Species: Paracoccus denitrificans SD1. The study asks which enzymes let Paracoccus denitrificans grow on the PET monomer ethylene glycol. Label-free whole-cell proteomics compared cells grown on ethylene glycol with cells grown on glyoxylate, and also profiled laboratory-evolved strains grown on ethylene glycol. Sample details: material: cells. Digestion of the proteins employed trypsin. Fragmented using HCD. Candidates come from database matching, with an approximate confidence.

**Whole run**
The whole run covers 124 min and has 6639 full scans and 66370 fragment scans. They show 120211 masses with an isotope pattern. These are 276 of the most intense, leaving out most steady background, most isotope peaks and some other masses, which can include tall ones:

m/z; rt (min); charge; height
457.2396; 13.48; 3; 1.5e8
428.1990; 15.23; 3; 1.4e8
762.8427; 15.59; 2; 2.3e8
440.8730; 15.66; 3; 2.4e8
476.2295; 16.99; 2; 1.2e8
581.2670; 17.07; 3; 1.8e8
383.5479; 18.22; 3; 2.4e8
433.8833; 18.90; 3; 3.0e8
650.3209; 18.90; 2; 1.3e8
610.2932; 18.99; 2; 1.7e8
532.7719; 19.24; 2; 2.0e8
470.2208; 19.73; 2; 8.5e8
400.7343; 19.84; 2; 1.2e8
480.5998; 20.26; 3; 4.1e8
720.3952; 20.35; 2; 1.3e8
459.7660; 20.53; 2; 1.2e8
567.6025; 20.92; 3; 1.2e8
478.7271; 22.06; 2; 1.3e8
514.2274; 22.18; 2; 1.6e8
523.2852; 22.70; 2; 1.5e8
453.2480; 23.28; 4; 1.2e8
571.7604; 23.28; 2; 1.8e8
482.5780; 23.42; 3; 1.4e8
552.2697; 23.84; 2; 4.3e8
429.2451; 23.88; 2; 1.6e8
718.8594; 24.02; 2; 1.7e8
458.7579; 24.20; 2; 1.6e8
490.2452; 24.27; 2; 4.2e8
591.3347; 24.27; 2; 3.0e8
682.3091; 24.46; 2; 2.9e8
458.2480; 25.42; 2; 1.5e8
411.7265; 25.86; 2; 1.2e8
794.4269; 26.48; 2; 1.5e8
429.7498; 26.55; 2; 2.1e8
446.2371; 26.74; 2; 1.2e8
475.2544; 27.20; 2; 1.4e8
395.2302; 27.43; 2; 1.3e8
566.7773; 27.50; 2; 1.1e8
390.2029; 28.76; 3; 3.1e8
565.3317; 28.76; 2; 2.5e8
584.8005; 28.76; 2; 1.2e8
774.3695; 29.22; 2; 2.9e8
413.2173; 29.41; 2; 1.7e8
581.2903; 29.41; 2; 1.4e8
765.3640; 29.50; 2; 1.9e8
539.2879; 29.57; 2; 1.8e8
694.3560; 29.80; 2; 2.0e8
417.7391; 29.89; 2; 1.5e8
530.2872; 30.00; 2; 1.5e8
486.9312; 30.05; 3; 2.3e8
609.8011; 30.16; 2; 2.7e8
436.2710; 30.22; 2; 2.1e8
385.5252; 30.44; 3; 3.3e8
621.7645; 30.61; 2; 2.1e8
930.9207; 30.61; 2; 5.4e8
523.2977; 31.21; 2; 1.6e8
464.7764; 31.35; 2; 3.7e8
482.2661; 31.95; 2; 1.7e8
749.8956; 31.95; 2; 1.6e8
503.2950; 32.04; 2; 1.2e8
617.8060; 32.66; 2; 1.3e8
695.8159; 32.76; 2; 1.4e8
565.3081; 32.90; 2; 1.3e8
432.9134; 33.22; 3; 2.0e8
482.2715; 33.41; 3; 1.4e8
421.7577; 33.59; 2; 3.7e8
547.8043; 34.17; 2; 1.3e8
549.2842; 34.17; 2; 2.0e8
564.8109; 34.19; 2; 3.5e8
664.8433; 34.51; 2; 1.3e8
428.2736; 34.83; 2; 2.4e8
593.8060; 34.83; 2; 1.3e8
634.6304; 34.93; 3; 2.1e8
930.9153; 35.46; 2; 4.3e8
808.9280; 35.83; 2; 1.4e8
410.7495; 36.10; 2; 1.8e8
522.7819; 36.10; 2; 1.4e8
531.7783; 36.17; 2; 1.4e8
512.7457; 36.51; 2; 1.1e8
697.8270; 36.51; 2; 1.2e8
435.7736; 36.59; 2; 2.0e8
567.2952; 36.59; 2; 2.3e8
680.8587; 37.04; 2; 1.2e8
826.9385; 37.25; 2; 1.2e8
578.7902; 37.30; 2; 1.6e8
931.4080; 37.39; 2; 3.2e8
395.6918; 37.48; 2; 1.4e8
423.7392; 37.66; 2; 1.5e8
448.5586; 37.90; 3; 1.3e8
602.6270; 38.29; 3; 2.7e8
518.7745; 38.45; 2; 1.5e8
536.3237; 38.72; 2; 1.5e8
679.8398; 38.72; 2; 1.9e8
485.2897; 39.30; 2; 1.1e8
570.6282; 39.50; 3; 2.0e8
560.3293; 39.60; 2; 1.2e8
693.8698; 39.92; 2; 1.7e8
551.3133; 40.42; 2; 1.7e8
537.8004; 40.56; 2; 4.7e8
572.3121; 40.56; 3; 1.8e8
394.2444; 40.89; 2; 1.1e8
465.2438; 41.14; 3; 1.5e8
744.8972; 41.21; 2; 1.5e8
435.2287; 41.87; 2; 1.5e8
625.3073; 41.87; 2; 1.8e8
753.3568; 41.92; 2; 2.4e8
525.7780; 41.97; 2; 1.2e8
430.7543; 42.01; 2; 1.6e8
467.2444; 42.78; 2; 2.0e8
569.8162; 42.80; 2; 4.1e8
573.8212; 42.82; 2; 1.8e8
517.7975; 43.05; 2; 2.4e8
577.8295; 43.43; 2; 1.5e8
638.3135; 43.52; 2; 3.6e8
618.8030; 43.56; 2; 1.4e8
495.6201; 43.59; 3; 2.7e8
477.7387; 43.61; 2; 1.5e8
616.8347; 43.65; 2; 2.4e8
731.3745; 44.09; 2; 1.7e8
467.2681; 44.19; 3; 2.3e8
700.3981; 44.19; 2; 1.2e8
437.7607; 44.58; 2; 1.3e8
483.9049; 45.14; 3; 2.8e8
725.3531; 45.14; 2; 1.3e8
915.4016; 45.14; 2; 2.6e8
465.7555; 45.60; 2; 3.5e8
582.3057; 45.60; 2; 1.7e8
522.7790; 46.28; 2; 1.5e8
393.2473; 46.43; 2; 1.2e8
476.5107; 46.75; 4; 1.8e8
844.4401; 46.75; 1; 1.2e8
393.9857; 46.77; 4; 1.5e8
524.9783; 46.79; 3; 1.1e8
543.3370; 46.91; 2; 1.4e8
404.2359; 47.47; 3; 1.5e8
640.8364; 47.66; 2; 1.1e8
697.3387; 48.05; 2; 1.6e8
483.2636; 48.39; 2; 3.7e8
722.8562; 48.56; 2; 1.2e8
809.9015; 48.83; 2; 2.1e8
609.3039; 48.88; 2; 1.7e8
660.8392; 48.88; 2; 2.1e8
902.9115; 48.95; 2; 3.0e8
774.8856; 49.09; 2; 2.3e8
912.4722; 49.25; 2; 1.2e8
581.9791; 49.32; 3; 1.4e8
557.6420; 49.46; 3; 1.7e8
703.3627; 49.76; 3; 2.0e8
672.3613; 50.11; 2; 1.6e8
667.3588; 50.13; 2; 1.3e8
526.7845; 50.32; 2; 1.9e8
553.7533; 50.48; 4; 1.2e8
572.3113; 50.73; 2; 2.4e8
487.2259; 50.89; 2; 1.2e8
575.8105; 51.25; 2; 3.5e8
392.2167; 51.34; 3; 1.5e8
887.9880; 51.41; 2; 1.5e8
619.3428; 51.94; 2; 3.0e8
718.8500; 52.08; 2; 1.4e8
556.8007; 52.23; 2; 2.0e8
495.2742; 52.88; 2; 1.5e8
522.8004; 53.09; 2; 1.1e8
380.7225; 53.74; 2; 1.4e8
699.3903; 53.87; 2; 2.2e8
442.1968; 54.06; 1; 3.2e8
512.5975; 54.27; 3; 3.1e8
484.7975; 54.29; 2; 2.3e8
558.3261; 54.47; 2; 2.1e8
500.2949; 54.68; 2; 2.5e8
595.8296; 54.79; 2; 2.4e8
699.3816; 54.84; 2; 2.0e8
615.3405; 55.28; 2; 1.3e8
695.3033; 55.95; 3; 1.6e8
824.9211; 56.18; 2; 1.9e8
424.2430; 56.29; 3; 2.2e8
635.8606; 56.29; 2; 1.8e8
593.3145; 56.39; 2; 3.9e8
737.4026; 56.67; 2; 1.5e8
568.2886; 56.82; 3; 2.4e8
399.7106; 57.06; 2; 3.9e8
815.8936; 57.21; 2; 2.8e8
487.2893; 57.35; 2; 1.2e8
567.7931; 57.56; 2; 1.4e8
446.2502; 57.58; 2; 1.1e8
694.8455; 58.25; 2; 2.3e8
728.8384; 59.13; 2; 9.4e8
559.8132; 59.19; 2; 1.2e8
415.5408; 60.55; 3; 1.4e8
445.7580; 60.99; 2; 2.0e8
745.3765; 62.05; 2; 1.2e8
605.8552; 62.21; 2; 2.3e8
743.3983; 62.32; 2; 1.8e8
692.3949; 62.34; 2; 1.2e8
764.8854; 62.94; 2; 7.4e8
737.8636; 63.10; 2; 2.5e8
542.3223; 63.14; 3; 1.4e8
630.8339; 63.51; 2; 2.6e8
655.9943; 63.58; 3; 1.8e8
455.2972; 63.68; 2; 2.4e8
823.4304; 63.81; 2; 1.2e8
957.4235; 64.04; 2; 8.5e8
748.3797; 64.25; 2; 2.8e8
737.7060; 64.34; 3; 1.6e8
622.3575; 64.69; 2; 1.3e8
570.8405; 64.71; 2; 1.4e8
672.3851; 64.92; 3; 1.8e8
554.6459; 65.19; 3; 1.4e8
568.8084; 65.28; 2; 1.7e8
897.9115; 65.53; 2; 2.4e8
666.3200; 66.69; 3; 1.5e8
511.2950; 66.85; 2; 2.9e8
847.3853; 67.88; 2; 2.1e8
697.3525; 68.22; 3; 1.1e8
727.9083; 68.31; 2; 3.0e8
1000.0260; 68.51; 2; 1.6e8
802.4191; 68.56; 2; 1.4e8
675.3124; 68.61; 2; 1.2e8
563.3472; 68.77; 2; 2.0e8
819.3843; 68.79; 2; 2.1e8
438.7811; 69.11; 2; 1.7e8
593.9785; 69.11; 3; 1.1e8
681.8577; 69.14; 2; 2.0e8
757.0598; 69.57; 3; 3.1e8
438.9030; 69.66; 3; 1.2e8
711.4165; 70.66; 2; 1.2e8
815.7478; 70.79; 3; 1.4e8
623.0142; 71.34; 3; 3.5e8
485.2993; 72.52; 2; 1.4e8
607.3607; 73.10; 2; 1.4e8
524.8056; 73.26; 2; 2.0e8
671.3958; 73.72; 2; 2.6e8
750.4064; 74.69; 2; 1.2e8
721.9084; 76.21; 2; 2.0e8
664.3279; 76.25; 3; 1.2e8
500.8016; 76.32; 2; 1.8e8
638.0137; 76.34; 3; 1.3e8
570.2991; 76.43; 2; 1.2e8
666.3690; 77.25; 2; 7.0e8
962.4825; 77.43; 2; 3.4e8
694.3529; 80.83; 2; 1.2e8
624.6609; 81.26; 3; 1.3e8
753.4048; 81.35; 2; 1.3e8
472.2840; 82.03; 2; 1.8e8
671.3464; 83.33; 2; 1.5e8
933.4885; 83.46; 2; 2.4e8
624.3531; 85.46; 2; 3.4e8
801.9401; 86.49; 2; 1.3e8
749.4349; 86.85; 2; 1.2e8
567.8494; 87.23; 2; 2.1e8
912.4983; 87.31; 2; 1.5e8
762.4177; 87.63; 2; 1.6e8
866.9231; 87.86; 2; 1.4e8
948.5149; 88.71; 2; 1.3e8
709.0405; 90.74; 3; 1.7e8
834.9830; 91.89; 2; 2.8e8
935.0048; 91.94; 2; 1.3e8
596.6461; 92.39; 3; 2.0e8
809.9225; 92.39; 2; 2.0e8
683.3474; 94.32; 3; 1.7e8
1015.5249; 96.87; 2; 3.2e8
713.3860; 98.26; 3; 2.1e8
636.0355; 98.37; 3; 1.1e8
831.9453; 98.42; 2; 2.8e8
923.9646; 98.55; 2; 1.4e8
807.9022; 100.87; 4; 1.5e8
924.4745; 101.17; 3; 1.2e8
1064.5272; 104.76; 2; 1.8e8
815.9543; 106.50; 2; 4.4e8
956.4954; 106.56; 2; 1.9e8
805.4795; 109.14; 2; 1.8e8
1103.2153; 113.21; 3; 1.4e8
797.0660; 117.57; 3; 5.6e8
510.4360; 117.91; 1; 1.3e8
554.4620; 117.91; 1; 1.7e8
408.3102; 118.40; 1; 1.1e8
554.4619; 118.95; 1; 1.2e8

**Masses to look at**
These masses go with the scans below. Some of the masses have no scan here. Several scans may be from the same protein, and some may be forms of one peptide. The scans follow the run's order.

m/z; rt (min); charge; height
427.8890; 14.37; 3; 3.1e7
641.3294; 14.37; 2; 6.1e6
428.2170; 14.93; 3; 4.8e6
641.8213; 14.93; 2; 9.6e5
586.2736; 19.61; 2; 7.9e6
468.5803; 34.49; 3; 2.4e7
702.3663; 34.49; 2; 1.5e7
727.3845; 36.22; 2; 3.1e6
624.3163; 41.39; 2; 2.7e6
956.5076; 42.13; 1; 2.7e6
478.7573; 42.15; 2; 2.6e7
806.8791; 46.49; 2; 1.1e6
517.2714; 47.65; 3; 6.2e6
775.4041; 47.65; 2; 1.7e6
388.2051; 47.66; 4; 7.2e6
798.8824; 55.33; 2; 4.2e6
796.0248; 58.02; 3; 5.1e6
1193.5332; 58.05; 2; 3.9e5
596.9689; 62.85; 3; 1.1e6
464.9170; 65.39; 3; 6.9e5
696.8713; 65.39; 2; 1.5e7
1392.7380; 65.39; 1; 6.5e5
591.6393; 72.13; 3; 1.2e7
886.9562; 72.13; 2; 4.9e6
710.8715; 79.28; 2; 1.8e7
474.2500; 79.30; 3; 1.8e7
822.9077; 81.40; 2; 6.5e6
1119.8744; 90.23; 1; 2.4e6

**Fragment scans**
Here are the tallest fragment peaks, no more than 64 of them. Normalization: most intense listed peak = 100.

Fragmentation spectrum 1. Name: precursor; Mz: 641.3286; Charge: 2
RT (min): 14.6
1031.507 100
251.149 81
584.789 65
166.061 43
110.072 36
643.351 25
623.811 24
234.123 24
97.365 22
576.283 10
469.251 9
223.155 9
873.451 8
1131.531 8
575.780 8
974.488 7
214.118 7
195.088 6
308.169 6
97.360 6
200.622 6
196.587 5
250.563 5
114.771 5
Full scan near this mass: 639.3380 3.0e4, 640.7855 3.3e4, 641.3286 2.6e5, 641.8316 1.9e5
Putative peptide: IHGTTEPNSIGR (confidence 90%)
Interpreted peaks:
y6	643.351
y8	873.451
y9	974.488
y10	1031.507
y11(2+)	584.789
b2	251.149
b3	308.169
y11-H2O(2+)	575.780
a2	223.155
int. HG	195.088
H immonium	110.072
y11-H2O(2+) isotope	576.283

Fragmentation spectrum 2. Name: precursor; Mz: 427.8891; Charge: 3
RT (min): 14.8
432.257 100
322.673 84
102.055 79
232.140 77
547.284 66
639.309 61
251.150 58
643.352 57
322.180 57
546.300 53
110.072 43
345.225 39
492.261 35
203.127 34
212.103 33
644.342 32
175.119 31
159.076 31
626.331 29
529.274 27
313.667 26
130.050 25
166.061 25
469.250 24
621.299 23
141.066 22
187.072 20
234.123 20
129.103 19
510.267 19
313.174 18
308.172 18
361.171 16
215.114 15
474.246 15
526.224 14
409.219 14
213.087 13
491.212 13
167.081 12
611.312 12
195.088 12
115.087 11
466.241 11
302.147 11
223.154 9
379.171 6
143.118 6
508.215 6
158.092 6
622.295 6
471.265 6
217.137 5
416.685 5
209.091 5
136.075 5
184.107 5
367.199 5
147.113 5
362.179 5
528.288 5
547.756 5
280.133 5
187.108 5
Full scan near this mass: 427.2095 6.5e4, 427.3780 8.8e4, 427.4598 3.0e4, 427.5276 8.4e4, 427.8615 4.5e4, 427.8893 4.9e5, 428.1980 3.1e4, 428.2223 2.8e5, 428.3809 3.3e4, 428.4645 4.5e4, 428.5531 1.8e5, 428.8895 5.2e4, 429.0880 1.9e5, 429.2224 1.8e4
Same neutral mass as scan 1, in a different charge state and at about the same time. The peaks in common include scan 1's b2, b3 and y6.
Putative peptide: IHGTTEPNSIGR (confidence 99%)
Interpreted peaks:
y1	175.119
y2	232.140
y3	345.225
y4	432.257
y5	546.300
y6	643.352
y6(2+)	322.180
b2	251.150
b3	308.172
b4	409.219
b5	510.267
b6	639.309
y1-NH3	158.092
y2-NH3	215.114
y5-H2O	528.288
y5-NH3	529.274
y6-NH3	626.331
y6-H2O(2+)	313.174
y6-NH3(2+)	313.667
b5-H2O	492.261
b6-H2O	621.299
a2	223.154
a6	611.312
int. GT-H2O	141.066
int. GT	159.076
int. PN-CO	184.107
int. HG	195.088
int. PN	212.103
E immonium	102.055
H immonium	110.072

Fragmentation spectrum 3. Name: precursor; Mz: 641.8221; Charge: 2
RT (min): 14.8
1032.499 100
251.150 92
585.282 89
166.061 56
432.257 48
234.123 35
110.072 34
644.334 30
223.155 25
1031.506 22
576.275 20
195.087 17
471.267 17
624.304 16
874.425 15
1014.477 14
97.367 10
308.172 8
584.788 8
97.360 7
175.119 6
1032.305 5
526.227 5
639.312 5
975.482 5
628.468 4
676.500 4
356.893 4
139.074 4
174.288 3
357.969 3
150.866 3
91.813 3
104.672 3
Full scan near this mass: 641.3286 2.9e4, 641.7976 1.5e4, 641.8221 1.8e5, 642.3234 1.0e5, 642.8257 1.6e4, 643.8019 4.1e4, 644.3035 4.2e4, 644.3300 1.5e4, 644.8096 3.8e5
Compared with scan 2, this peptide measures about 0.98 Da heavier. Recurring here: that scan's b2, b3, b6, y1 and y4. Shifted by that mass: that scan's y6 to 644.334.
Putative peptide: IHGTTEPN(deam)SIGR (confidence 99%)
Interpreted peaks:
y1	175.119
y4	432.257
y6	644.334
y8	874.425
y9	975.482
y10	1032.499
y11(2+)	585.282
b2	251.150
b3	308.172
b6	639.312
y10-H2O	1014.477
y11-H2O(2+)	576.275
a2	223.155
int. HG	195.087
H immonium	110.072

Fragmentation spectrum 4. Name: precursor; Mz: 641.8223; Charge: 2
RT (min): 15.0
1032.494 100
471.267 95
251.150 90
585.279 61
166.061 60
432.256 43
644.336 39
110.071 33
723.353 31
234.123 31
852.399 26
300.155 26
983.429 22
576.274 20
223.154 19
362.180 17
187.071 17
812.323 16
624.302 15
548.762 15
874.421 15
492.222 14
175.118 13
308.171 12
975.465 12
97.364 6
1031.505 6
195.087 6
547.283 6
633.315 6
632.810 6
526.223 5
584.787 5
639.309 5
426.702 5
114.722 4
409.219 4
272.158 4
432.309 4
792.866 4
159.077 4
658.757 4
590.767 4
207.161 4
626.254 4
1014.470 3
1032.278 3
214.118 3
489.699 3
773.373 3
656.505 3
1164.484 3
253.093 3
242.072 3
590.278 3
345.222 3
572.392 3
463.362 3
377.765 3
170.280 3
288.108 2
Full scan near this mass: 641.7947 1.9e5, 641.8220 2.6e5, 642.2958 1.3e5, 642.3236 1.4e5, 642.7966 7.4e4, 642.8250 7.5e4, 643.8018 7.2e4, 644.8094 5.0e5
Same precursor as scan 3 and at about the same time. The peaks in common include that scan's b6, y1, y4, y6, y8, y9, y10 and y11(2+).
Putative peptide: IHGTTEPN(deam)SIGR (confidence 99%)
Interpreted peaks:
y1	175.118
y3	345.222
y4	432.256
y5	547.283
y6	644.336
y7	773.373
y8	874.421
y9	975.465
y10	1032.494
y11(2+)	585.279
b2	251.150
b3	308.171
b4	409.219
b6	639.309
y11-H2O(2+)	576.274
a2	223.154
precursor-H2O(2+)	632.810
precursor-NH3(2+)	633.315
int. GT	159.077
int. HG	195.087
H immonium	110.071

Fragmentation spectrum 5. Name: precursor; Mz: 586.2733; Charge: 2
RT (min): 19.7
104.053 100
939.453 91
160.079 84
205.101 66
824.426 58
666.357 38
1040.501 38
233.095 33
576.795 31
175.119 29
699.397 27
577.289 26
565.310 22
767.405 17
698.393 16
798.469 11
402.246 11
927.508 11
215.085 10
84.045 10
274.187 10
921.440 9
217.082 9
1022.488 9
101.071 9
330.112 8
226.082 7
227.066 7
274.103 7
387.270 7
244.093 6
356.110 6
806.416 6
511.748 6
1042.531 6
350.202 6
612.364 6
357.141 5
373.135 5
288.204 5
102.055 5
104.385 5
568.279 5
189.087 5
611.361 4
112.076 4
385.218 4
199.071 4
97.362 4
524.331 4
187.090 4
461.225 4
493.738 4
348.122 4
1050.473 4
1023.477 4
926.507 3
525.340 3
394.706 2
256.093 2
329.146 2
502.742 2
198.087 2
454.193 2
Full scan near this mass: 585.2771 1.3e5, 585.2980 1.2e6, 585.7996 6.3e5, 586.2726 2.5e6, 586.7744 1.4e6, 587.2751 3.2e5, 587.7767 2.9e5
Putative peptide: MTDGTTYQVR (confidence 99%)
Interpreted peaks:
y1	175.119
y2	274.187
y3	402.246
y4	565.310
y5	666.357
y6	767.405
y7	824.426
y8	939.453
y9	1040.501
b2	233.095
b3	348.122
y3-NH3	385.218
y7-H2O	806.416
y8-H2O	921.440
y8-H2O(2+)	461.225
y9-H2O	1022.488
y9-NH3	1023.477
y9-H2O(2+)	511.748
b2-H2O	215.085
b3-H2O	330.112
a2	205.101
int. TD-CO	189.087
int. TD-H2O	199.071
int. TD	217.082
int. TDG-H2O	256.093
int. TDG	274.103
Q-NH3 immonium	84.045
Q immonium	101.071
M immonium	104.053

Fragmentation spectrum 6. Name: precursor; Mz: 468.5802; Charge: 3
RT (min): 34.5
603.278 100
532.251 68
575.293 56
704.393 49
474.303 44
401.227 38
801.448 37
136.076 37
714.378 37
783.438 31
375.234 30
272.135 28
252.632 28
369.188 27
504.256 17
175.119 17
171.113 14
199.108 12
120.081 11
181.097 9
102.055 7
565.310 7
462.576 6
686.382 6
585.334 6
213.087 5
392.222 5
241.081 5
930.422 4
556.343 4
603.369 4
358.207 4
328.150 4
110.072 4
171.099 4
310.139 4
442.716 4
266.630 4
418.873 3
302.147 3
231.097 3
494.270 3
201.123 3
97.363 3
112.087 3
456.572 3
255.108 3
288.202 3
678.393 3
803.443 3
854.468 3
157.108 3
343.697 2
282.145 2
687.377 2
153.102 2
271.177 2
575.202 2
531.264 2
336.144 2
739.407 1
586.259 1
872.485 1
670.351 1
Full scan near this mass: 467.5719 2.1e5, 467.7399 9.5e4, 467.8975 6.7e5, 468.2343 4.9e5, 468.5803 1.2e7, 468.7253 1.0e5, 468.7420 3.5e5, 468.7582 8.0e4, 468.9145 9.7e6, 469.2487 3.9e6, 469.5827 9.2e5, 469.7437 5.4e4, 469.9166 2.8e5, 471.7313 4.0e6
Putative peptide: RDPYAPTEVSIR (confidence 99%)
Interpreted peaks:
y1	175.119
y2	288.202
y3	375.234
y4	474.303
y6	704.393
y7	801.448
y7(2+)	401.227
y8	872.485
b2	272.135
b3	369.188
b4	532.251
b4(2+)	266.630
b5(2+)	302.147
b8	930.422
y1-H2O	157.108
y2-NH3	271.177
y3-NH3	358.207
y5-H2O	585.334
y6-H2O	686.382
y6-H2O(2+)	343.697
y7-H2O	783.438
y7-H2O(2+)	392.222
y8-H2O	854.468
b2-NH3	255.108
b5-NH3	586.259
a4	504.256
precursor-H2O(3+)	462.576
int. PT-CO	171.113
int. PT-H2O	181.097
int. PT	199.108
int. SI	201.123
int. DP	213.087
int. TE	231.097
int. PTE-H2O	310.139
int. PTE	328.150
E immonium	102.055
R-NH3 immonium	112.087
Y immonium	136.076

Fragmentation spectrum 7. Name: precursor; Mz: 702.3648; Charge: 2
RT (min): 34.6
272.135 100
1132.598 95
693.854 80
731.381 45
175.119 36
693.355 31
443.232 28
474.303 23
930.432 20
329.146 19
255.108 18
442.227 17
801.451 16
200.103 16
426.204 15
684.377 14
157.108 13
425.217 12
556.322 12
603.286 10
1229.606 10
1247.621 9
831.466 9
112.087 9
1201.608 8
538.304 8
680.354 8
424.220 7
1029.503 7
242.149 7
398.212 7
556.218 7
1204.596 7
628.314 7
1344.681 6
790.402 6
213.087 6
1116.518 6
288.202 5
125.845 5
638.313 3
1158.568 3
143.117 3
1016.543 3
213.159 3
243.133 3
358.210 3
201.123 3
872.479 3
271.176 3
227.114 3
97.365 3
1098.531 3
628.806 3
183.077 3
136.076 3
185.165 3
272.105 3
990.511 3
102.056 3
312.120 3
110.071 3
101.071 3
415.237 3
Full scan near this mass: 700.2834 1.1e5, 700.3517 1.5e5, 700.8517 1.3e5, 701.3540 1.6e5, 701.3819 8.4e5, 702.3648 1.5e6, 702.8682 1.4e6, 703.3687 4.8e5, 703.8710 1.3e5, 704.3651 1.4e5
Same neutral mass as scan 6, at another charge and at about the same time. The peaks in common include that scan's b2, b8, y1, y2, y4, y7 and y8.
Putative peptide: RDPYAPTEVSIR (confidence 99%)
Interpreted peaks:
y1	175.119
y2	288.202
y4	474.303
y7	801.451
y8	872.479
y10	1132.598
y11	1247.621
b2	272.135
b5	603.286
b8	930.432
b9	1029.503
b10	1116.518
b11	1229.606
y1-H2O	157.108
y2-NH3	271.176
y3-NH3	358.210
b2-NH3	255.108
b10-H2O	1098.531
precursor-H2O(2+)	693.355
precursor-NH3(2+)	693.854
int. SI	201.123
int. DP	213.087
E immonium	102.056
R-NH3 immonium	112.087
Y immonium	136.076

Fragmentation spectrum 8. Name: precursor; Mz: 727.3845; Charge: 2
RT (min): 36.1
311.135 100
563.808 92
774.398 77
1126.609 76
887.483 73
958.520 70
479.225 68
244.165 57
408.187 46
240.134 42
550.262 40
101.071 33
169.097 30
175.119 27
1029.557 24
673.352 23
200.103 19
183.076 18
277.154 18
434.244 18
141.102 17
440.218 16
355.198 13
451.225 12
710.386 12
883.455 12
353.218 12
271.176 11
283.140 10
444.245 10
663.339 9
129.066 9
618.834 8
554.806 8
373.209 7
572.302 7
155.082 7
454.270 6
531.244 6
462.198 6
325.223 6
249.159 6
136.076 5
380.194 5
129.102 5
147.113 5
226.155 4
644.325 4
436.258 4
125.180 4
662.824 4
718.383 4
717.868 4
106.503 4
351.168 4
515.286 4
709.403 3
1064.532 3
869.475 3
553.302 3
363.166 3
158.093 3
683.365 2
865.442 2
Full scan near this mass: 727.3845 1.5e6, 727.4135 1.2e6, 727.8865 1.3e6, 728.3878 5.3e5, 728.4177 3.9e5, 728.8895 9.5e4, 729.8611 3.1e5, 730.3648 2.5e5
Putative peptide: QAQPAALTTQAEPK (confidence 99%)
Interpreted peaks:
y1	147.113
y2	244.165
y3	373.209
y4	444.245
y5	572.302
y6	673.352
y7	774.398
y8	887.483
y9	958.520
y10	1029.557
y10(2+)	515.286
y11	1126.609
y11(2+)	563.808
b2	200.103
y1-H2O	129.102
y2-H2O	226.155
y3-H2O	355.198
y8-H2O	869.475
y11-H2O(2+)	554.806
y12-H2O(2+)	618.834
b2-NH3	183.076
b3-NH3	311.135
b4-NH3	408.187
b5-NH3	479.225
b6-NH3	550.262
b9-NH3	865.442
b11-NH3	1064.532
a1	101.071
precursor-H2O(2+)	718.383
int. PA-CO	141.102
int. PA	169.097
int. PAA	240.134
int. PAAL	353.218

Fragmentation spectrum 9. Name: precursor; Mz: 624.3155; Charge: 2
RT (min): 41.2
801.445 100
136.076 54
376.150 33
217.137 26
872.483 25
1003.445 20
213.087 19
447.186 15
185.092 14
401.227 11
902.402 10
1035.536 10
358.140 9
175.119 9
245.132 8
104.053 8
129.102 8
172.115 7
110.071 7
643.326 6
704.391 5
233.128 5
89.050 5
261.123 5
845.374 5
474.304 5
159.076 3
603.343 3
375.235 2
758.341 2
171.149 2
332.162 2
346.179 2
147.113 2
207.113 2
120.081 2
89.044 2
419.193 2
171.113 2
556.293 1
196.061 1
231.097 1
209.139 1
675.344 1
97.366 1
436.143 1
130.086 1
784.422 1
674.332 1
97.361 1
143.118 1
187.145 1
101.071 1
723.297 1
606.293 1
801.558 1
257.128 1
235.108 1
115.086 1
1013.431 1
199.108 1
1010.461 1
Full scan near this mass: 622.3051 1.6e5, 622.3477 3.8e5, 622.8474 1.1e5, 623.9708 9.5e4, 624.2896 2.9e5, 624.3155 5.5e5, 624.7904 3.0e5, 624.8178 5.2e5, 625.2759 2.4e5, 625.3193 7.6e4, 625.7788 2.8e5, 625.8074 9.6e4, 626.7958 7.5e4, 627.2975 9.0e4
Relative to scan 7, the neutral mass is about 156.10 Da lighter. Shared peaks include scan 7's y1, y4, y7 and y8. Moved by the same mass: scan 7's b5 to 447.186 (b4 here).
Putative peptide: DPYAPTEVSIR (confidence 99%)
Interpreted peaks:
y1	175.119
y3	375.235
y4	474.304
y5	603.343
y6	704.391
y7	801.445
y7(2+)	401.227
y8	872.483
y9	1035.536
b2	213.087
b3	376.150
b4	447.186
y7-NH3	784.422
b3-H2O	358.140
a2	185.092
a4	419.193
int. PT-CO	171.113
int. PT	199.108
int. YA-CO	207.113
int. TE	231.097
int. PY-CO	233.128
int. YA	235.108
int. PY	261.123
int. PYA	332.162
Y immonium	136.076

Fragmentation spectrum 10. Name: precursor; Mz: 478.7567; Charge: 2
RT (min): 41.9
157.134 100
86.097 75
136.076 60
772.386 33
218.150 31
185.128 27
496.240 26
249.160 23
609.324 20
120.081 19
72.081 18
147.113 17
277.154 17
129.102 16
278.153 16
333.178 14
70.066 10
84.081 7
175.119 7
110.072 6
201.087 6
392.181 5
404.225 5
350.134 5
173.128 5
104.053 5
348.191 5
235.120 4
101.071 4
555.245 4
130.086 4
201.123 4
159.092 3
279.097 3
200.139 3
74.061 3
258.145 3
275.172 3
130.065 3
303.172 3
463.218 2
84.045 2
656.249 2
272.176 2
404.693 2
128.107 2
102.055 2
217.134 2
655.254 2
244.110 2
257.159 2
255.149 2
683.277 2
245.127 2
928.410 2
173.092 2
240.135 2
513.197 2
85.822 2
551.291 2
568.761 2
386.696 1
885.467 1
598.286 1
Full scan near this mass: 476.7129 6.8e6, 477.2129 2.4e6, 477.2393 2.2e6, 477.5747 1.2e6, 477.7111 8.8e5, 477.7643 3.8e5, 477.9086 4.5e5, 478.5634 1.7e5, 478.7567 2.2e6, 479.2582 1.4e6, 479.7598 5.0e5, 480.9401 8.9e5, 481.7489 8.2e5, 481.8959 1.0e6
Putative peptide: ALYLYDAK (confidence 99%)
Interpreted peaks:
y1	147.113
y2	218.150
y3	333.178
y4	496.240
y5	609.324
y6	772.386
y6(2+)	386.696
y7	885.467
b2	185.128
b3	348.191
y1-H2O	129.102
y1-NH3	130.086
y2-H2O	200.139
y2-NH3	201.123
a2	157.134
int. LY-CO	249.160
int. LY	277.154
int. YD	279.097
int. YDA	350.134
int. LYD	392.181
int. LYDA	463.218
int. YLYD	555.245
K-NH3 immonium	84.081
L/I immonium	86.097
Y immonium	136.076

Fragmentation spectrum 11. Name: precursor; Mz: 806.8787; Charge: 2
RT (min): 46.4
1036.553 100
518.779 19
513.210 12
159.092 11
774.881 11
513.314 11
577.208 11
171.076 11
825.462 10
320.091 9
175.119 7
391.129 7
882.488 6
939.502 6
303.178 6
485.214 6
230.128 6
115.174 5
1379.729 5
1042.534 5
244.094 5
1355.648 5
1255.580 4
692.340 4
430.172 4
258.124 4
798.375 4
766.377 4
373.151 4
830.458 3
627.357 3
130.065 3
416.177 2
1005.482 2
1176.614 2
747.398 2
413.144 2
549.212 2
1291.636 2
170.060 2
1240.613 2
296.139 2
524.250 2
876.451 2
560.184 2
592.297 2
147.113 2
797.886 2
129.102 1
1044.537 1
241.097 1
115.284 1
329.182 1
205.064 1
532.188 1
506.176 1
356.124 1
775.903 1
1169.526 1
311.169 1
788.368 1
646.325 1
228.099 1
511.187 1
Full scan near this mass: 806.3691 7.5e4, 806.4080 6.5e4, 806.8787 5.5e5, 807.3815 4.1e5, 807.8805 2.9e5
Putative peptide: WADGM(ox)PGGPTNPLGAR (confidence 99%)
Interpreted peaks:
y1	175.119
y3	303.178
y5	513.314
y6	627.357
y8	825.462
y9	882.488
y10	939.502
y11	1036.553
y11(2+)	518.779
y12(2+)	592.297
y13	1240.613
y14	1355.648
b2	258.124
b3	373.151
b4	430.172
b5	577.208
y13-CH4SO	1176.614
y14-CH4SO	1291.636
b5-CH4SO	513.210
a2	230.128
a5	549.212
precursor-CH4SO(2+)	774.881
precursor-NH3(2+)	798.375
int. GM(ox)	205.064
int. ADG	244.094
int. DGM(ox)	320.091
int. ADGM(ox)	391.129
int. PGGPTN	524.250
W immonium	159.092

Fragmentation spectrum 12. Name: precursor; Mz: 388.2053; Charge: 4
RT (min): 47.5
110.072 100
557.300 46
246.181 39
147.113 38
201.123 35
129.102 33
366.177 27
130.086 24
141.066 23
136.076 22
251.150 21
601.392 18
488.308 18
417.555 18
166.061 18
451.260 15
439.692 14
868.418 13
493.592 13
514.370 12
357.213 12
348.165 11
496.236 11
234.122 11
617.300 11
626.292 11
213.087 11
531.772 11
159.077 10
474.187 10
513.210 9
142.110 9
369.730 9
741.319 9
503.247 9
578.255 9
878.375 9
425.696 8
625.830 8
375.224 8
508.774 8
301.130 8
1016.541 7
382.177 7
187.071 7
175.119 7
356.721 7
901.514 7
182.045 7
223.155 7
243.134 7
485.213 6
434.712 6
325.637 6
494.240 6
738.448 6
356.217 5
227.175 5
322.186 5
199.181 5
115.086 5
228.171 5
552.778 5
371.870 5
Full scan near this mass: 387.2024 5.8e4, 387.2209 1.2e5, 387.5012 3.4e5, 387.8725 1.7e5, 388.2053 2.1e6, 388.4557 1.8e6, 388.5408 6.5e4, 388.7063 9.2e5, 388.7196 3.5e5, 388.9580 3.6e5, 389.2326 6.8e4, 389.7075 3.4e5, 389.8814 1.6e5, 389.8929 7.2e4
Putative peptide: ADIHPDYHLIEVK (confidence 99%)
Interpreted peaks:
y1	147.113
y2	246.181
y3	375.224
y4	488.308
y5	601.392
y6	738.448
y6(2+)	369.730
y7	901.514
y7(2+)	451.260
y8	1016.541
y8(2+)	508.774
y9(2+)	557.300
y9(3+)	371.870
y10(2+)	625.830
y10(3+)	417.555
y12(3+)	493.592
b2	187.071
y1-H2O	129.102
y1-NH3	130.086
y2-H2O	228.171
y3-H2O	357.213
a2	159.077
int. LI-CO	199.181
int. PD	213.087
int. IH-CO	223.155
int. LI	227.175
int. IE	243.134
int. IH	251.150
int. YH	301.130
int. LIE	356.217
int. DIH	366.177
int. HPDY	513.210
int. PDYHL	626.292
H immonium	110.072
Y immonium	136.076

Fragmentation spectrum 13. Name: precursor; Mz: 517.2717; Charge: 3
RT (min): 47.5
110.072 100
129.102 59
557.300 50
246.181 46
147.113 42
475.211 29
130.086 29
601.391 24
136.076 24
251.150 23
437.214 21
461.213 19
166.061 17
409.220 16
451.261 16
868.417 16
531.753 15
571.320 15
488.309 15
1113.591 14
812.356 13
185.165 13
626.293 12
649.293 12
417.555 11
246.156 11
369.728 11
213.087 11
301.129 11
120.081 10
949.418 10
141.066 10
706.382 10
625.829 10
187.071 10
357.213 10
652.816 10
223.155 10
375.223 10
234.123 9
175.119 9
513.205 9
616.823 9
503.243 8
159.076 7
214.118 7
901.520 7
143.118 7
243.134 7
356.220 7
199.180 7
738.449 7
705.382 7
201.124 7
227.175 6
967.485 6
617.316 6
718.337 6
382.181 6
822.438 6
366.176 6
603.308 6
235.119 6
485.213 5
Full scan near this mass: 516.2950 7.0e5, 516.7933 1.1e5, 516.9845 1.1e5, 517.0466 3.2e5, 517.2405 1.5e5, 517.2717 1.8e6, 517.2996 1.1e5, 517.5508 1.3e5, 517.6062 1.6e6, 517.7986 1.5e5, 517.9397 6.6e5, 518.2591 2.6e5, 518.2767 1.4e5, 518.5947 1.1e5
The same neutral mass as scan 12, at another charge and at about the same time. The peaks in common include scan 12's y5, y6, y6(2+), y7, y7(2+), y9(2+), y10(2+) and y10(3+).
Putative peptide: ADIHPDYHLIEVK (confidence 99%)
Interpreted peaks:
y1	147.113
y2	246.181
y3	375.223
y4	488.309
y5	601.391
y6	738.449
y6(2+)	369.728
y7	901.520
y7(2+)	451.261
y9	1113.591
y9(2+)	557.300
y10(2+)	625.829
y10(3+)	417.555
b2	187.071
b4	437.214
b6	649.293
b7	812.356
b8	949.418
b8(2+)	475.211
b9(2+)	531.753
b11(2+)	652.816
y1-H2O	129.102
y1-NH3	130.086
y3-H2O	357.213
y10-H2O(2+)	616.823
y10-NH3(2+)	617.316
a2	159.076
a4	409.220
int. LI-CO	199.180
int. PD	213.087
int. IH-CO	223.155
int. LI	227.175
int. HP	235.119
int. IE	243.134
int. IH	251.150
int. YH	301.129
int. LIE	356.220
int. DIH	366.176
int. HPDY	513.205
int. PDYHL	626.293
H immonium	110.072
Y immonium	136.076

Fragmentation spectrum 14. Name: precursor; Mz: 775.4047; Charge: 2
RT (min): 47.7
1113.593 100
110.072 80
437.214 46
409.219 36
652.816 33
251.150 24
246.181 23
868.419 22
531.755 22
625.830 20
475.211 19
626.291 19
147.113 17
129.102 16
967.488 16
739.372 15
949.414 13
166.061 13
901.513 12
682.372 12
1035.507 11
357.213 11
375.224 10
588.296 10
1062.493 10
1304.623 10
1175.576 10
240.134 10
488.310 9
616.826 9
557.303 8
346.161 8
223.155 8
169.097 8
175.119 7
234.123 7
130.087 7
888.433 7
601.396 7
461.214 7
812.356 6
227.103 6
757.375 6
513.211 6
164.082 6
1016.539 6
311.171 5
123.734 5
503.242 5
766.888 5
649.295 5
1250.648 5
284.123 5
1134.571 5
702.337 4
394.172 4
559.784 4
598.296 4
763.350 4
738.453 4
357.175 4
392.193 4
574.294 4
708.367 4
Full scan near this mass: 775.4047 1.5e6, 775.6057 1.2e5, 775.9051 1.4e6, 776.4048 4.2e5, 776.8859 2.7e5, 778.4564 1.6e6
Same neutral mass as scan 13, at another charge and at about the same time. Recurring here: that scan's y3, y4, y5, y6, y7, y9, y9(2+) and y10(2+).
Putative peptide: ADIHPDYHLIEVK (confidence 99%)
Interpreted peaks:
y1	147.113
y2	246.181
y3	375.224
y4	488.310
y5	601.396
y6	738.453
y7	901.513
y8	1016.539
y9	1113.593
y9(2+)	557.303
y10	1250.648
y10(2+)	625.830
y11(2+)	682.372
b4	437.214
b6	649.295
b7	812.356
b8	949.414
b8(2+)	475.211
b9	1062.493
b9(2+)	531.755
b10	1175.576
b10(2+)	588.296
b11	1304.623
b11(2+)	652.816
y1-H2O	129.102
y1-NH3	130.087
y3-H2O	357.213
y10-H2O(2+)	616.826
a4	409.219
precursor-NH3(2+)	766.888
int. IH-CO	223.155
int. IH	251.150
int. HPDY	513.211
int. PDYHL	626.291
int. PDYHLI	739.372
H immonium	110.072

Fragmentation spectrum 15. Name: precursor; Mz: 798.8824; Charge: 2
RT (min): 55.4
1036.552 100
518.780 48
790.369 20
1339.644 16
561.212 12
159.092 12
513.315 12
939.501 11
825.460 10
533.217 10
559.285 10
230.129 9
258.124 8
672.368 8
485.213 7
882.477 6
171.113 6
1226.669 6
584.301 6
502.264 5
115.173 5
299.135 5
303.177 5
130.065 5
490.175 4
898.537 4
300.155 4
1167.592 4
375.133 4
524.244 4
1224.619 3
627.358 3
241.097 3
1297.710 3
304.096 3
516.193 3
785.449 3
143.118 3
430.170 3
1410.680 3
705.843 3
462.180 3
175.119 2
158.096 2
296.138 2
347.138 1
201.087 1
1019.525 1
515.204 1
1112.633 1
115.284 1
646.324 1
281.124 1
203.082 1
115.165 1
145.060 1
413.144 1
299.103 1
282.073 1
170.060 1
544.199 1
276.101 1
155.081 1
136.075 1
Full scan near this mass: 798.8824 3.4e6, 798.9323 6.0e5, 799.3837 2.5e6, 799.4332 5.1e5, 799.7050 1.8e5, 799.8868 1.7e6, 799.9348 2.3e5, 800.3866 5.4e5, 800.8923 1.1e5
Relative to scan 11, this peptide measures about 15.99 Da lighter. Recurring here: that scan's y3, y5, y6, y8, y9, y10, y11 and y11(2+). Moved by the same mass, divided by the ion's charge: that scan's b5 to 561.212, y12(2+) to 584.301, y13 to 1224.619, y14 to 1339.644.
Putative peptide: WADGMPGGPTNPLGAR (confidence 99%)
Interpreted peaks:
y1	175.119
y3	303.177
y5	513.315
y6	627.358
y8	825.460
y9	882.477
y10	939.501
y11	1036.552
y11(2+)	518.780
y12	1167.592
y12(2+)	584.301
y13	1224.619
y14	1339.644
y15	1410.680
y15(2+)	705.843
b2	258.124
b4	430.170
b5	561.212
y11-NH3	1019.525
a2	230.129
a5	533.217
precursor-NH3(2+)	790.369
int. LG-CO	143.118
int. PG	155.081
int. LG	171.113
int. DGM	304.096
int. ADGM	375.133
int. PGGPTN	524.244
W immonium	159.092

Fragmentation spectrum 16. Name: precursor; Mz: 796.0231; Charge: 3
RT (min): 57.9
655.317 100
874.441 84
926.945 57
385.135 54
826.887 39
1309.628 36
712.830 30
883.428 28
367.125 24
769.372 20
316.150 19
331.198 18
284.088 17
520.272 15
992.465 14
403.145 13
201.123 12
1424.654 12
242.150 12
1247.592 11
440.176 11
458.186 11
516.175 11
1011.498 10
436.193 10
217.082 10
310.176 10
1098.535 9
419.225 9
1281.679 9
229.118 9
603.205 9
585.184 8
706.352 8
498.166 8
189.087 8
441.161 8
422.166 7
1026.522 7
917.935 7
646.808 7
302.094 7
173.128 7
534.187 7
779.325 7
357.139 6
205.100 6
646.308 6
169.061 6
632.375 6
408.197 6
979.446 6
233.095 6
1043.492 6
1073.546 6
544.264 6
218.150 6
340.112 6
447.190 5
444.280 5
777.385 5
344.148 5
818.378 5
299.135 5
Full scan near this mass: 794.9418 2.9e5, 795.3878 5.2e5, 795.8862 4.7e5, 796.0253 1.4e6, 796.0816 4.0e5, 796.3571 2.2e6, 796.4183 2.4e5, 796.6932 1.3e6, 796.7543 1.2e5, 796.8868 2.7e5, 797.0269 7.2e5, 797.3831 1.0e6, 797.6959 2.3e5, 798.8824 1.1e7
Putative peptide: EGDTMSLDIDPNSHPAWTGGSAK (confidence 99%)
Interpreted peaks:
y2	218.150
y5	419.225
y6	520.272
y7	706.352
y8	777.385
y9	874.441
y10	1011.498
y11	1098.535
y13	1309.628
y13(2+)	655.317
y14	1424.654
y14(2+)	712.830
y15(2+)	769.372
y16(2+)	826.887
y17(2+)	883.428
y18(2+)	926.945
y19(2+)	992.465
b3	302.094
b4	403.145
b5	534.187
y2-NH3	201.123
y13-H2O(2+)	646.308
y13-NH3(2+)	646.808
y16-NH3(2+)	818.378
y18-H2O(2+)	917.935
b2-H2O	169.061
b3-H2O	284.088
b4-H2O	385.135
b5-H2O	516.175
b6-H2O	603.205
int. DT-CO	189.087
int. TM-CO	205.100
int. DT	217.082
int. LD	229.118
int. TM	233.095
int. PNS	299.135
int. SLD	316.150
int. DID	344.148
int. PNSH	436.193
int. MSLD	447.190

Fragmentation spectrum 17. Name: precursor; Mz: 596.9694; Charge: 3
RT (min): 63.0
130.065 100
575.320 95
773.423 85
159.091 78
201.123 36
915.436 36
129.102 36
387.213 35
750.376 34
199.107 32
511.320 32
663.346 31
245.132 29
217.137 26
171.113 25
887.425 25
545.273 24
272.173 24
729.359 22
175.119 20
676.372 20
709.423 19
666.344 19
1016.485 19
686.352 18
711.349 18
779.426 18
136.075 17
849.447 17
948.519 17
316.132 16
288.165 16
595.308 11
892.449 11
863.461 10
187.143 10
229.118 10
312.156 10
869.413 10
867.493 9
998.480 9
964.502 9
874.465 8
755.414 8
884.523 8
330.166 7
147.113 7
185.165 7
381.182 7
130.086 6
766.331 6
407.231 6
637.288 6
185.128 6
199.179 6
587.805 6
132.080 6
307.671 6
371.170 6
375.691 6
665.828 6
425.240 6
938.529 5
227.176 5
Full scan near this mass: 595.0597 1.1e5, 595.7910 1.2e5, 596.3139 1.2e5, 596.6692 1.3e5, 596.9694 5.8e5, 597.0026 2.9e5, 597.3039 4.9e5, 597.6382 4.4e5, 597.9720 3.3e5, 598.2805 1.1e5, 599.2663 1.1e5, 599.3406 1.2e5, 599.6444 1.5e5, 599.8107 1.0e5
Putative peptide: KTEWPSWTPTPAM(ox)IK (confidence 99%)
Interpreted peaks:
y1	147.113
y3	407.231
y5	575.320
y5(2+)	288.165
y6	676.372
y7	773.423
y7(2+)	387.213
y8	874.465
b4	545.273
b6	729.359
b7	915.436
b8	1016.485
y1-H2O	129.102
y1-NH3	130.086
y5-CH4SO	511.320
y7-CH4SO	709.423
y7-H2O	755.414
b6-H2O	711.349
b8-H2O	998.480
int. PAM(ox)	316.132
int. WPS	371.170
W immonium	159.091
Further peaks fit a co-eluting peptide: DLTLSPLYDR, 2+, precursor 596.81. Ions: y1 175.119, b2 229.118, b3 330.166, y5 663.346, y6 750.376, y7 863.461

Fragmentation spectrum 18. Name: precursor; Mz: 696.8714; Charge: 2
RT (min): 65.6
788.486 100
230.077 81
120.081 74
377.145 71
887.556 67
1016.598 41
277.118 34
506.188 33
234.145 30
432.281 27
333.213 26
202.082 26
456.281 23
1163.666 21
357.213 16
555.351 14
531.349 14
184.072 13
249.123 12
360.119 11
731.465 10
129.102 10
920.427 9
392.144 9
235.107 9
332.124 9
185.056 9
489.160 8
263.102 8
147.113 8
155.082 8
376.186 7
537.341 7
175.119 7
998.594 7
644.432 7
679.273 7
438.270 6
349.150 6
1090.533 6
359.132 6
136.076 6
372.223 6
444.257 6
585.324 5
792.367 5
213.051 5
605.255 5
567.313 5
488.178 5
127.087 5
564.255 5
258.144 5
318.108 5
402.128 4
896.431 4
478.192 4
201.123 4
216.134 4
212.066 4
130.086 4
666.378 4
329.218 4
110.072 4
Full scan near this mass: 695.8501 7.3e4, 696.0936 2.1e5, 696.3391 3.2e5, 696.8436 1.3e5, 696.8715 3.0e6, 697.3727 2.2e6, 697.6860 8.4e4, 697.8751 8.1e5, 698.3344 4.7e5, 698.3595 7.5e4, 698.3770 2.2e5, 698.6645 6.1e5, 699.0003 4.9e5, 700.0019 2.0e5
Putative peptide: NDFEVGSIVVVSK (confidence 99%)
Interpreted peaks:
y1	147.113
y2	234.145
y3	333.213
y4	432.281
y5	531.349
y6	644.432
y7	731.465
y8	788.486
y9	887.556
y10	1016.598
y11	1163.666
b2	230.077
b3	377.145
b4	506.188
b5	605.255
y1-H2O	129.102
y1-NH3	130.086
y2-H2O	216.134
y10-H2O	998.594
b2-H2O	212.066
b2-NH3	213.051
b3-H2O	359.132
b3-NH3	360.119
b4-H2O	488.178
b4-NH3	489.160
a2	202.082
a3	349.150
a4	478.192
int. SI	201.123
int. DF-CO	235.107
int. FE-CO	249.123
int. GSI	258.144
int. DF	263.102
int. FE	277.118
int. VGSI	357.213
int. FEV	376.186
int. DFE	392.144
F immonium	120.081

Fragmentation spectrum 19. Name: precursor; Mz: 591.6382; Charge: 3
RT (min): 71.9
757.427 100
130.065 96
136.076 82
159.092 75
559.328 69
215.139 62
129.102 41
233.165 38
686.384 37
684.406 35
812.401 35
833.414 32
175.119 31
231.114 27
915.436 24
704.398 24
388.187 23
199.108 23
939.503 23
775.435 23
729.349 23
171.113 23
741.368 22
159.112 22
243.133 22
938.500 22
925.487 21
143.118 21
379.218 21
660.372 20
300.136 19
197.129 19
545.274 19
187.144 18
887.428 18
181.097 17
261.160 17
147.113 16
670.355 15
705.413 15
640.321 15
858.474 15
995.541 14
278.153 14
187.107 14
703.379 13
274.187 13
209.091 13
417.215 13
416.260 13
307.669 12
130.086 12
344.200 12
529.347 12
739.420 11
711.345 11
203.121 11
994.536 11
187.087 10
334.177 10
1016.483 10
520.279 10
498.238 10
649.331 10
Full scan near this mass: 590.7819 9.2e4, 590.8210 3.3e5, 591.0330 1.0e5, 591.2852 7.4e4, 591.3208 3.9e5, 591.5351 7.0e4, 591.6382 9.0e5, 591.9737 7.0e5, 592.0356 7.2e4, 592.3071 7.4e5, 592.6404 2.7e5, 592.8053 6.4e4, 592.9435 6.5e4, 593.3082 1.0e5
Relative to scan 17, this peptide measures about 15.99 Da lighter. Recurring here: that scan's b4, b6, b7, b8 and y1. Shifted by that mass, divided by the ion's charge: that scan's y5 to 559.328, y6 to 660.372, y7 to 757.427, y7(2+) to 379.218, y8 to 858.474.
Putative peptide: KTEWPSWTPTPAMIK (confidence 98%)
Interpreted peaks:
y1	147.113
y5	559.328
y6	660.372
y7	757.427
y7(2+)	379.218
y8	858.474
b4	545.274
b6	729.349
b7	915.436
b8	1016.483
y1-H2O	129.102
y1-NH3	130.086
y7-H2O	739.420
b6-H2O	711.345
int. PAM	300.136
int. PTPAM	498.238
W immonium	159.092

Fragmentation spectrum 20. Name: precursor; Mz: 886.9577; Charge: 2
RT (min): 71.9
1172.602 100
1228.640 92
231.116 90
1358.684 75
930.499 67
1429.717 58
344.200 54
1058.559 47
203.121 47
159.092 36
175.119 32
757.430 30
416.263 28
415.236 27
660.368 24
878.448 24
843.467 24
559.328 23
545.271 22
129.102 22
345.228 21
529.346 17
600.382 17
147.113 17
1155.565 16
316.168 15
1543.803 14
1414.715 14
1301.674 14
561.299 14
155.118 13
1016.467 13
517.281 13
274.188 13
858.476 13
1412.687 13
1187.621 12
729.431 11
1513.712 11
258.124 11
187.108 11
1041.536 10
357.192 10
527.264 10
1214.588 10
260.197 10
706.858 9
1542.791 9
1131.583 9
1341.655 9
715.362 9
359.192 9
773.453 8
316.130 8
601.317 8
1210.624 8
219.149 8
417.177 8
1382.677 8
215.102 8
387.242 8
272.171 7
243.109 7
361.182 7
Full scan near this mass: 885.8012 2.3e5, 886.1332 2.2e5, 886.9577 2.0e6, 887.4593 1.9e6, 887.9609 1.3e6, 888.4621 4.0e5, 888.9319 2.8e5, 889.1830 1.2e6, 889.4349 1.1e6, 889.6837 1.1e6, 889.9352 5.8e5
Same neutral mass as scan 19, at another charge and at about the same time. Recurring here: that scan's b4, y1, y5, y6, y7 and y8.
Putative peptide: KTEWPSWTPTPAMIK (confidence 99%)
Interpreted peaks:
y1	147.113
y2	260.197
y5	559.328
y6	660.368
y7	757.430
y8	858.476
y10	1131.583
y11	1228.640
y12	1414.715
b3	359.192
b4	545.271
b10	1214.588
b12	1382.677
b13	1513.712
y1-H2O	129.102
y11-H2O	1210.624
b4-H2O	527.264
precursor-NH3(2+)	878.448
int. AMI	316.168
int. TEW	417.177
W immonium	159.092
Further peaks fit a co-eluting peptide: VMIAWNQSNEALAAVR, 2+, precursor 886.96. Ions: y1 175.119, b2 231.116, y2 274.188, b3 344.200, b4 415.236, y4 416.263, y5 529.346, y6 600.382, b5 601.317, b6 715.362, y8 843.467, y9 930.499, y10 1058.559, y11 1172.602, y12 1358.684, y13 1429.717, y14 1542.791

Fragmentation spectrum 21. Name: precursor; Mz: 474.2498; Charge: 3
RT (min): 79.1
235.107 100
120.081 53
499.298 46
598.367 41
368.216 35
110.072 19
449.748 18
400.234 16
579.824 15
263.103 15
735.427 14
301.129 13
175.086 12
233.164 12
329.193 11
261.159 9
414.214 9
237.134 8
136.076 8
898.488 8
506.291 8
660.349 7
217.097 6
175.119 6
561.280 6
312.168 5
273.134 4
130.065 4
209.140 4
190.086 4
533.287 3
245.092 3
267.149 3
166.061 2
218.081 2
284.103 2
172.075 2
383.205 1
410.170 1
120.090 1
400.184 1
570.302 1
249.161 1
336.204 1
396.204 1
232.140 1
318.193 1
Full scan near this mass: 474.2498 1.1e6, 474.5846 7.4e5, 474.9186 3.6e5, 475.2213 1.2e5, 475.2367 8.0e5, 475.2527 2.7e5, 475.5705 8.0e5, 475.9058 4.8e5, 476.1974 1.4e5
Putative peptide: DFFLYHVVAPGR (confidence 99%)
Interpreted peaks:
y1	175.119
y2	232.140
y3	329.193
y4	400.234
y5	499.298
y6	598.367
y7	735.427
y7(2+)	368.216
y8	898.488
y8(2+)	449.748
y9(2+)	506.291
y10(2+)	579.824
b2	263.103
b3	410.170
y3-NH3	312.168
y4-NH3	383.205
b2-H2O	245.092
a2	235.107
int. HV-CO	209.140
int. FL-CO	233.164
int. HV	237.134
int. FL	261.159
int. YH-CO	273.134
int. YH	301.129
int. HVV	336.204
int. LYH	414.214
int. FLYH	561.280
H immonium	110.072
F immonium	120.081
Y immonium	136.076

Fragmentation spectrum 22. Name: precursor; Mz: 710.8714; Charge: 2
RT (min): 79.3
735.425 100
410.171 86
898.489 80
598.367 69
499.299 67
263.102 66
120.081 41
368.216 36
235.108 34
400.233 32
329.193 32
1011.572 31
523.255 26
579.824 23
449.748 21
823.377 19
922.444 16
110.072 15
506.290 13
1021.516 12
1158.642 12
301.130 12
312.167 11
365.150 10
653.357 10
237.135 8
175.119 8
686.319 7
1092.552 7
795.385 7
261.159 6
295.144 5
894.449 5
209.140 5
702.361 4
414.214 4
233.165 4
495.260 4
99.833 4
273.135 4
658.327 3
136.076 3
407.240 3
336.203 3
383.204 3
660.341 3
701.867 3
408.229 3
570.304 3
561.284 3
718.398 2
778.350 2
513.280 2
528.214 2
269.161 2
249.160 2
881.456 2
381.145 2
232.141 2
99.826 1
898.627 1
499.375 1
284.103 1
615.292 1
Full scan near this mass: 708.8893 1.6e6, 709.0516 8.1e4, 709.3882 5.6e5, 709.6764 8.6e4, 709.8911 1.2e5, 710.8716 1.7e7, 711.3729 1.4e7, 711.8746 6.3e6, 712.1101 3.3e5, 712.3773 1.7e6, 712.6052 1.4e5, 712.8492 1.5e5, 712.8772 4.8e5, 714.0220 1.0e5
The same neutral mass as scan 21, in a different charge state and at about the same time. Shared peaks include that scan's y5, y6, y7, y7(2+), y8, y8(2+), y9(2+) and y10(2+).
Putative peptide: DFFLYHVVAPGR (confidence 99%)
Interpreted peaks:
y1	175.119
y2	232.141
y3	329.193
y4	400.233
y5	499.299
y6	598.367
y7	735.425
y7(2+)	368.216
y8	898.489
y8(2+)	449.748
y9	1011.572
y9(2+)	506.290
y10	1158.642
y10(2+)	579.824
y11(2+)	653.357
b2	263.102
b3	410.171
b4	523.255
b5	686.319
b6	823.377
b7	922.444
b8	1021.516
b9	1092.552
y3-NH3	312.167
y4-NH3	383.204
y7-NH3	718.398
y8-NH3	881.456
a2	235.108
a4	495.260
a5	658.327
a6	795.385
a7	894.449
precursor-H2O(2+)	701.867
precursor-NH3(2+)	702.361
int. HV-CO	209.140
int. FL-CO	233.165
int. HV	237.135
int. FL	261.159
int. YH-CO	273.135
int. FF	295.144
int. YH	301.130
int. HVV	336.203
int. HVVA	407.240
int. FFL	408.229
int. LYH	414.214
int. LYHV	513.280
int. FLYH	561.284
H immonium	110.072
F immonium	120.081
Y immonium	136.076

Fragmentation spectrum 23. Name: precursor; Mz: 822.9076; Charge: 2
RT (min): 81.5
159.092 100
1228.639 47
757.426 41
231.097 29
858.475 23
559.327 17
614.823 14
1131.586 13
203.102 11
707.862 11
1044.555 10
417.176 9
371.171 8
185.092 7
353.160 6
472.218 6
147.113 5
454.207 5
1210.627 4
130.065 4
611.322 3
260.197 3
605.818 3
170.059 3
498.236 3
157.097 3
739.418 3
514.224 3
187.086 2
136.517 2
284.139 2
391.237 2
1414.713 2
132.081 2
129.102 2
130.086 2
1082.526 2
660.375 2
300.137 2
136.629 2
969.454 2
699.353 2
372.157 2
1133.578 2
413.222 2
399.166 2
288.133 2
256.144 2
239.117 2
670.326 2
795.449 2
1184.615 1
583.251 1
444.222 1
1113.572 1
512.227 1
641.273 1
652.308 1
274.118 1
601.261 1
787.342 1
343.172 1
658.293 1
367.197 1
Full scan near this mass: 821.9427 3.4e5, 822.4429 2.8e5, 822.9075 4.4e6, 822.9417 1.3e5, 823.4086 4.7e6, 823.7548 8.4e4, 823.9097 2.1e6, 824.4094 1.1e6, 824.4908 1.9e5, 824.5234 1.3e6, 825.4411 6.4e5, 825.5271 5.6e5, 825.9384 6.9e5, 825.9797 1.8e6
Against scan 19, the neutral mass is about 128.09 Da lighter. The peaks in common include that scan's y1, y5, y6, y7 and y8. Shifted by that mass: that scan's b4 to 417.176 (b3 here), b6 to 601.261 (b5 here), b7 to 787.342 (b6 here).
Putative peptide: TEWPSWTPTPAMIK (confidence 99%)
Interpreted peaks:
y1	147.113
y2	260.197
y3	391.237
y5	559.327
y6	660.375
y7	757.426
y8	858.475
y9	1044.555
y10	1131.586
y11	1228.639
y11(2+)	614.823
y12	1414.713
y12(2+)	707.862
b2	231.097
b3	417.176
b4	514.224
b5	601.261
b6	787.342
y1-H2O	129.102
y1-NH3	130.086
y7-H2O	739.418
y10-H2O	1113.572
y11-H2O	1210.627
y11-H2O(2+)	605.818
y12-NH3(2+)	699.353
b3-H2O	399.166
b5-H2O	583.251
a2	203.102
int. PS-CO	157.097
int. PS	185.092
int. WP-CO	256.144
int. SW	274.118
int. WP	284.139
int. WT	288.133
int. PAM	300.137
int. WPS-H2O	353.160
int. PTPA	367.197
int. WPS	371.171
int. PAMI	413.222
int. PSWT	472.218
int. PTPAM	498.236
int. PTPAMI	611.322
W immonium	159.092

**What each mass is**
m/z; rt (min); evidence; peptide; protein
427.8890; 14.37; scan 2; IHGTTEPNSIGR; ErfK/YbiS/YcfS/YnhG family protein (A1AZE0)
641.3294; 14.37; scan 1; IHGTTEPNSIGR; ErfK/YbiS/YcfS/YnhG family protein (A1AZE0)
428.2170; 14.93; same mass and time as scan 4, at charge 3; IHGTTEPN(deam)SIGR; ErfK/YbiS/YcfS/YnhG family protein (A1AZE0)
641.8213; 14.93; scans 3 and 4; IHGTTEPN(deam)SIGR; ErfK/YbiS/YcfS/YnhG family protein (A1AZE0)
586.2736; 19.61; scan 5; MTDGTTYQVR; rpmE
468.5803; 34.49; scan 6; RDPYAPTEVSIR; ErfK/YbiS/YcfS/YnhG family protein (A1AZE0)
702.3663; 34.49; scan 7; RDPYAPTEVSIR; ErfK/YbiS/YcfS/YnhG family protein (A1AZE0)
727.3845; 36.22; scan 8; QAQPAALTTQAEPK; ErfK/YbiS/YcfS/YnhG family protein (A1AZE0)
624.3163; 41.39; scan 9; DPYAPTEVSIR; ErfK/YbiS/YcfS/YnhG family protein (A1AZE0)
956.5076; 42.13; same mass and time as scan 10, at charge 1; ALYLYDAK; ErfK/YbiS/YcfS/YnhG family protein (A1AZE0)
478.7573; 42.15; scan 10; ALYLYDAK; ErfK/YbiS/YcfS/YnhG family protein (A1AZE0)
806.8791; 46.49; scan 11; WADGM(ox)PGGPTNPLGAR; ErfK/YbiS/YcfS/YnhG family protein (A1AZE0)
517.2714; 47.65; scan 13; ADIHPDYHLIEVK; rpmE
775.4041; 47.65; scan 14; ADIHPDYHLIEVK; rpmE
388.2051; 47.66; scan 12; ADIHPDYHLIEVK; rpmE
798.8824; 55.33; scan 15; WADGMPGGPTNPLGAR; ErfK/YbiS/YcfS/YnhG family protein (A1AZE0)
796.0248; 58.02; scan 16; EGDTMSLDIDPNSHPAWTGGSAK; rpmE
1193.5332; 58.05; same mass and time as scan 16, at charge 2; EGDTMSLDIDPNSHPAWTGGSAK; rpmE
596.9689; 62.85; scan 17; KTEWPSWTPTPAM(ox)IK; ErfK/YbiS/YcfS/YnhG family protein (A1AZE0)
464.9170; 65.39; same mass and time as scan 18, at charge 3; NDFEVGSIVVVSK; ErfK/YbiS/YcfS/YnhG family protein (A1AZE0)
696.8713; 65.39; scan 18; NDFEVGSIVVVSK; ErfK/YbiS/YcfS/YnhG family protein (A1AZE0)
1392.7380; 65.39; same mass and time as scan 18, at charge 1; NDFEVGSIVVVSK; ErfK/YbiS/YcfS/YnhG family protein (A1AZE0)
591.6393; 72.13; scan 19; KTEWPSWTPTPAMIK; ErfK/YbiS/YcfS/YnhG family protein (A1AZE0)
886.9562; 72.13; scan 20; KTEWPSWTPTPAMIK; ErfK/YbiS/YcfS/YnhG family protein (A1AZE0)
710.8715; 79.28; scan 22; DFFLYHVVAPGR; ErfK/YbiS/YcfS/YnhG family protein (A1AZE0)
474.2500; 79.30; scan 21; DFFLYHVVAPGR; ErfK/YbiS/YcfS/YnhG family protein (A1AZE0)
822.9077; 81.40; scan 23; TEWPSWTPTPAMIK; ErfK/YbiS/YcfS/YnhG family protein (A1AZE0)
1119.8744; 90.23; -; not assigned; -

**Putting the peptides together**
- Scans 1, 2, 3, 4, 6, 7, 8, 9, 10, 11, 15, 17, 18, 19, 20, 21, 22 and 23: 10 peptides of ErfK/YbiS/YcfS/YnhG family protein (Pden_0522, A1AZE0). These scans cover residues 23-73, 97-111, 120-143 and 151-162 of its 192 residues.
- Scans 5, 12, 13, 14 and 16: 3 peptides of Large ribosomal subunit protein bL31 (rpmE, A1B8V7). These scans cover residues 3-25 and 31-53 of its 73 residues.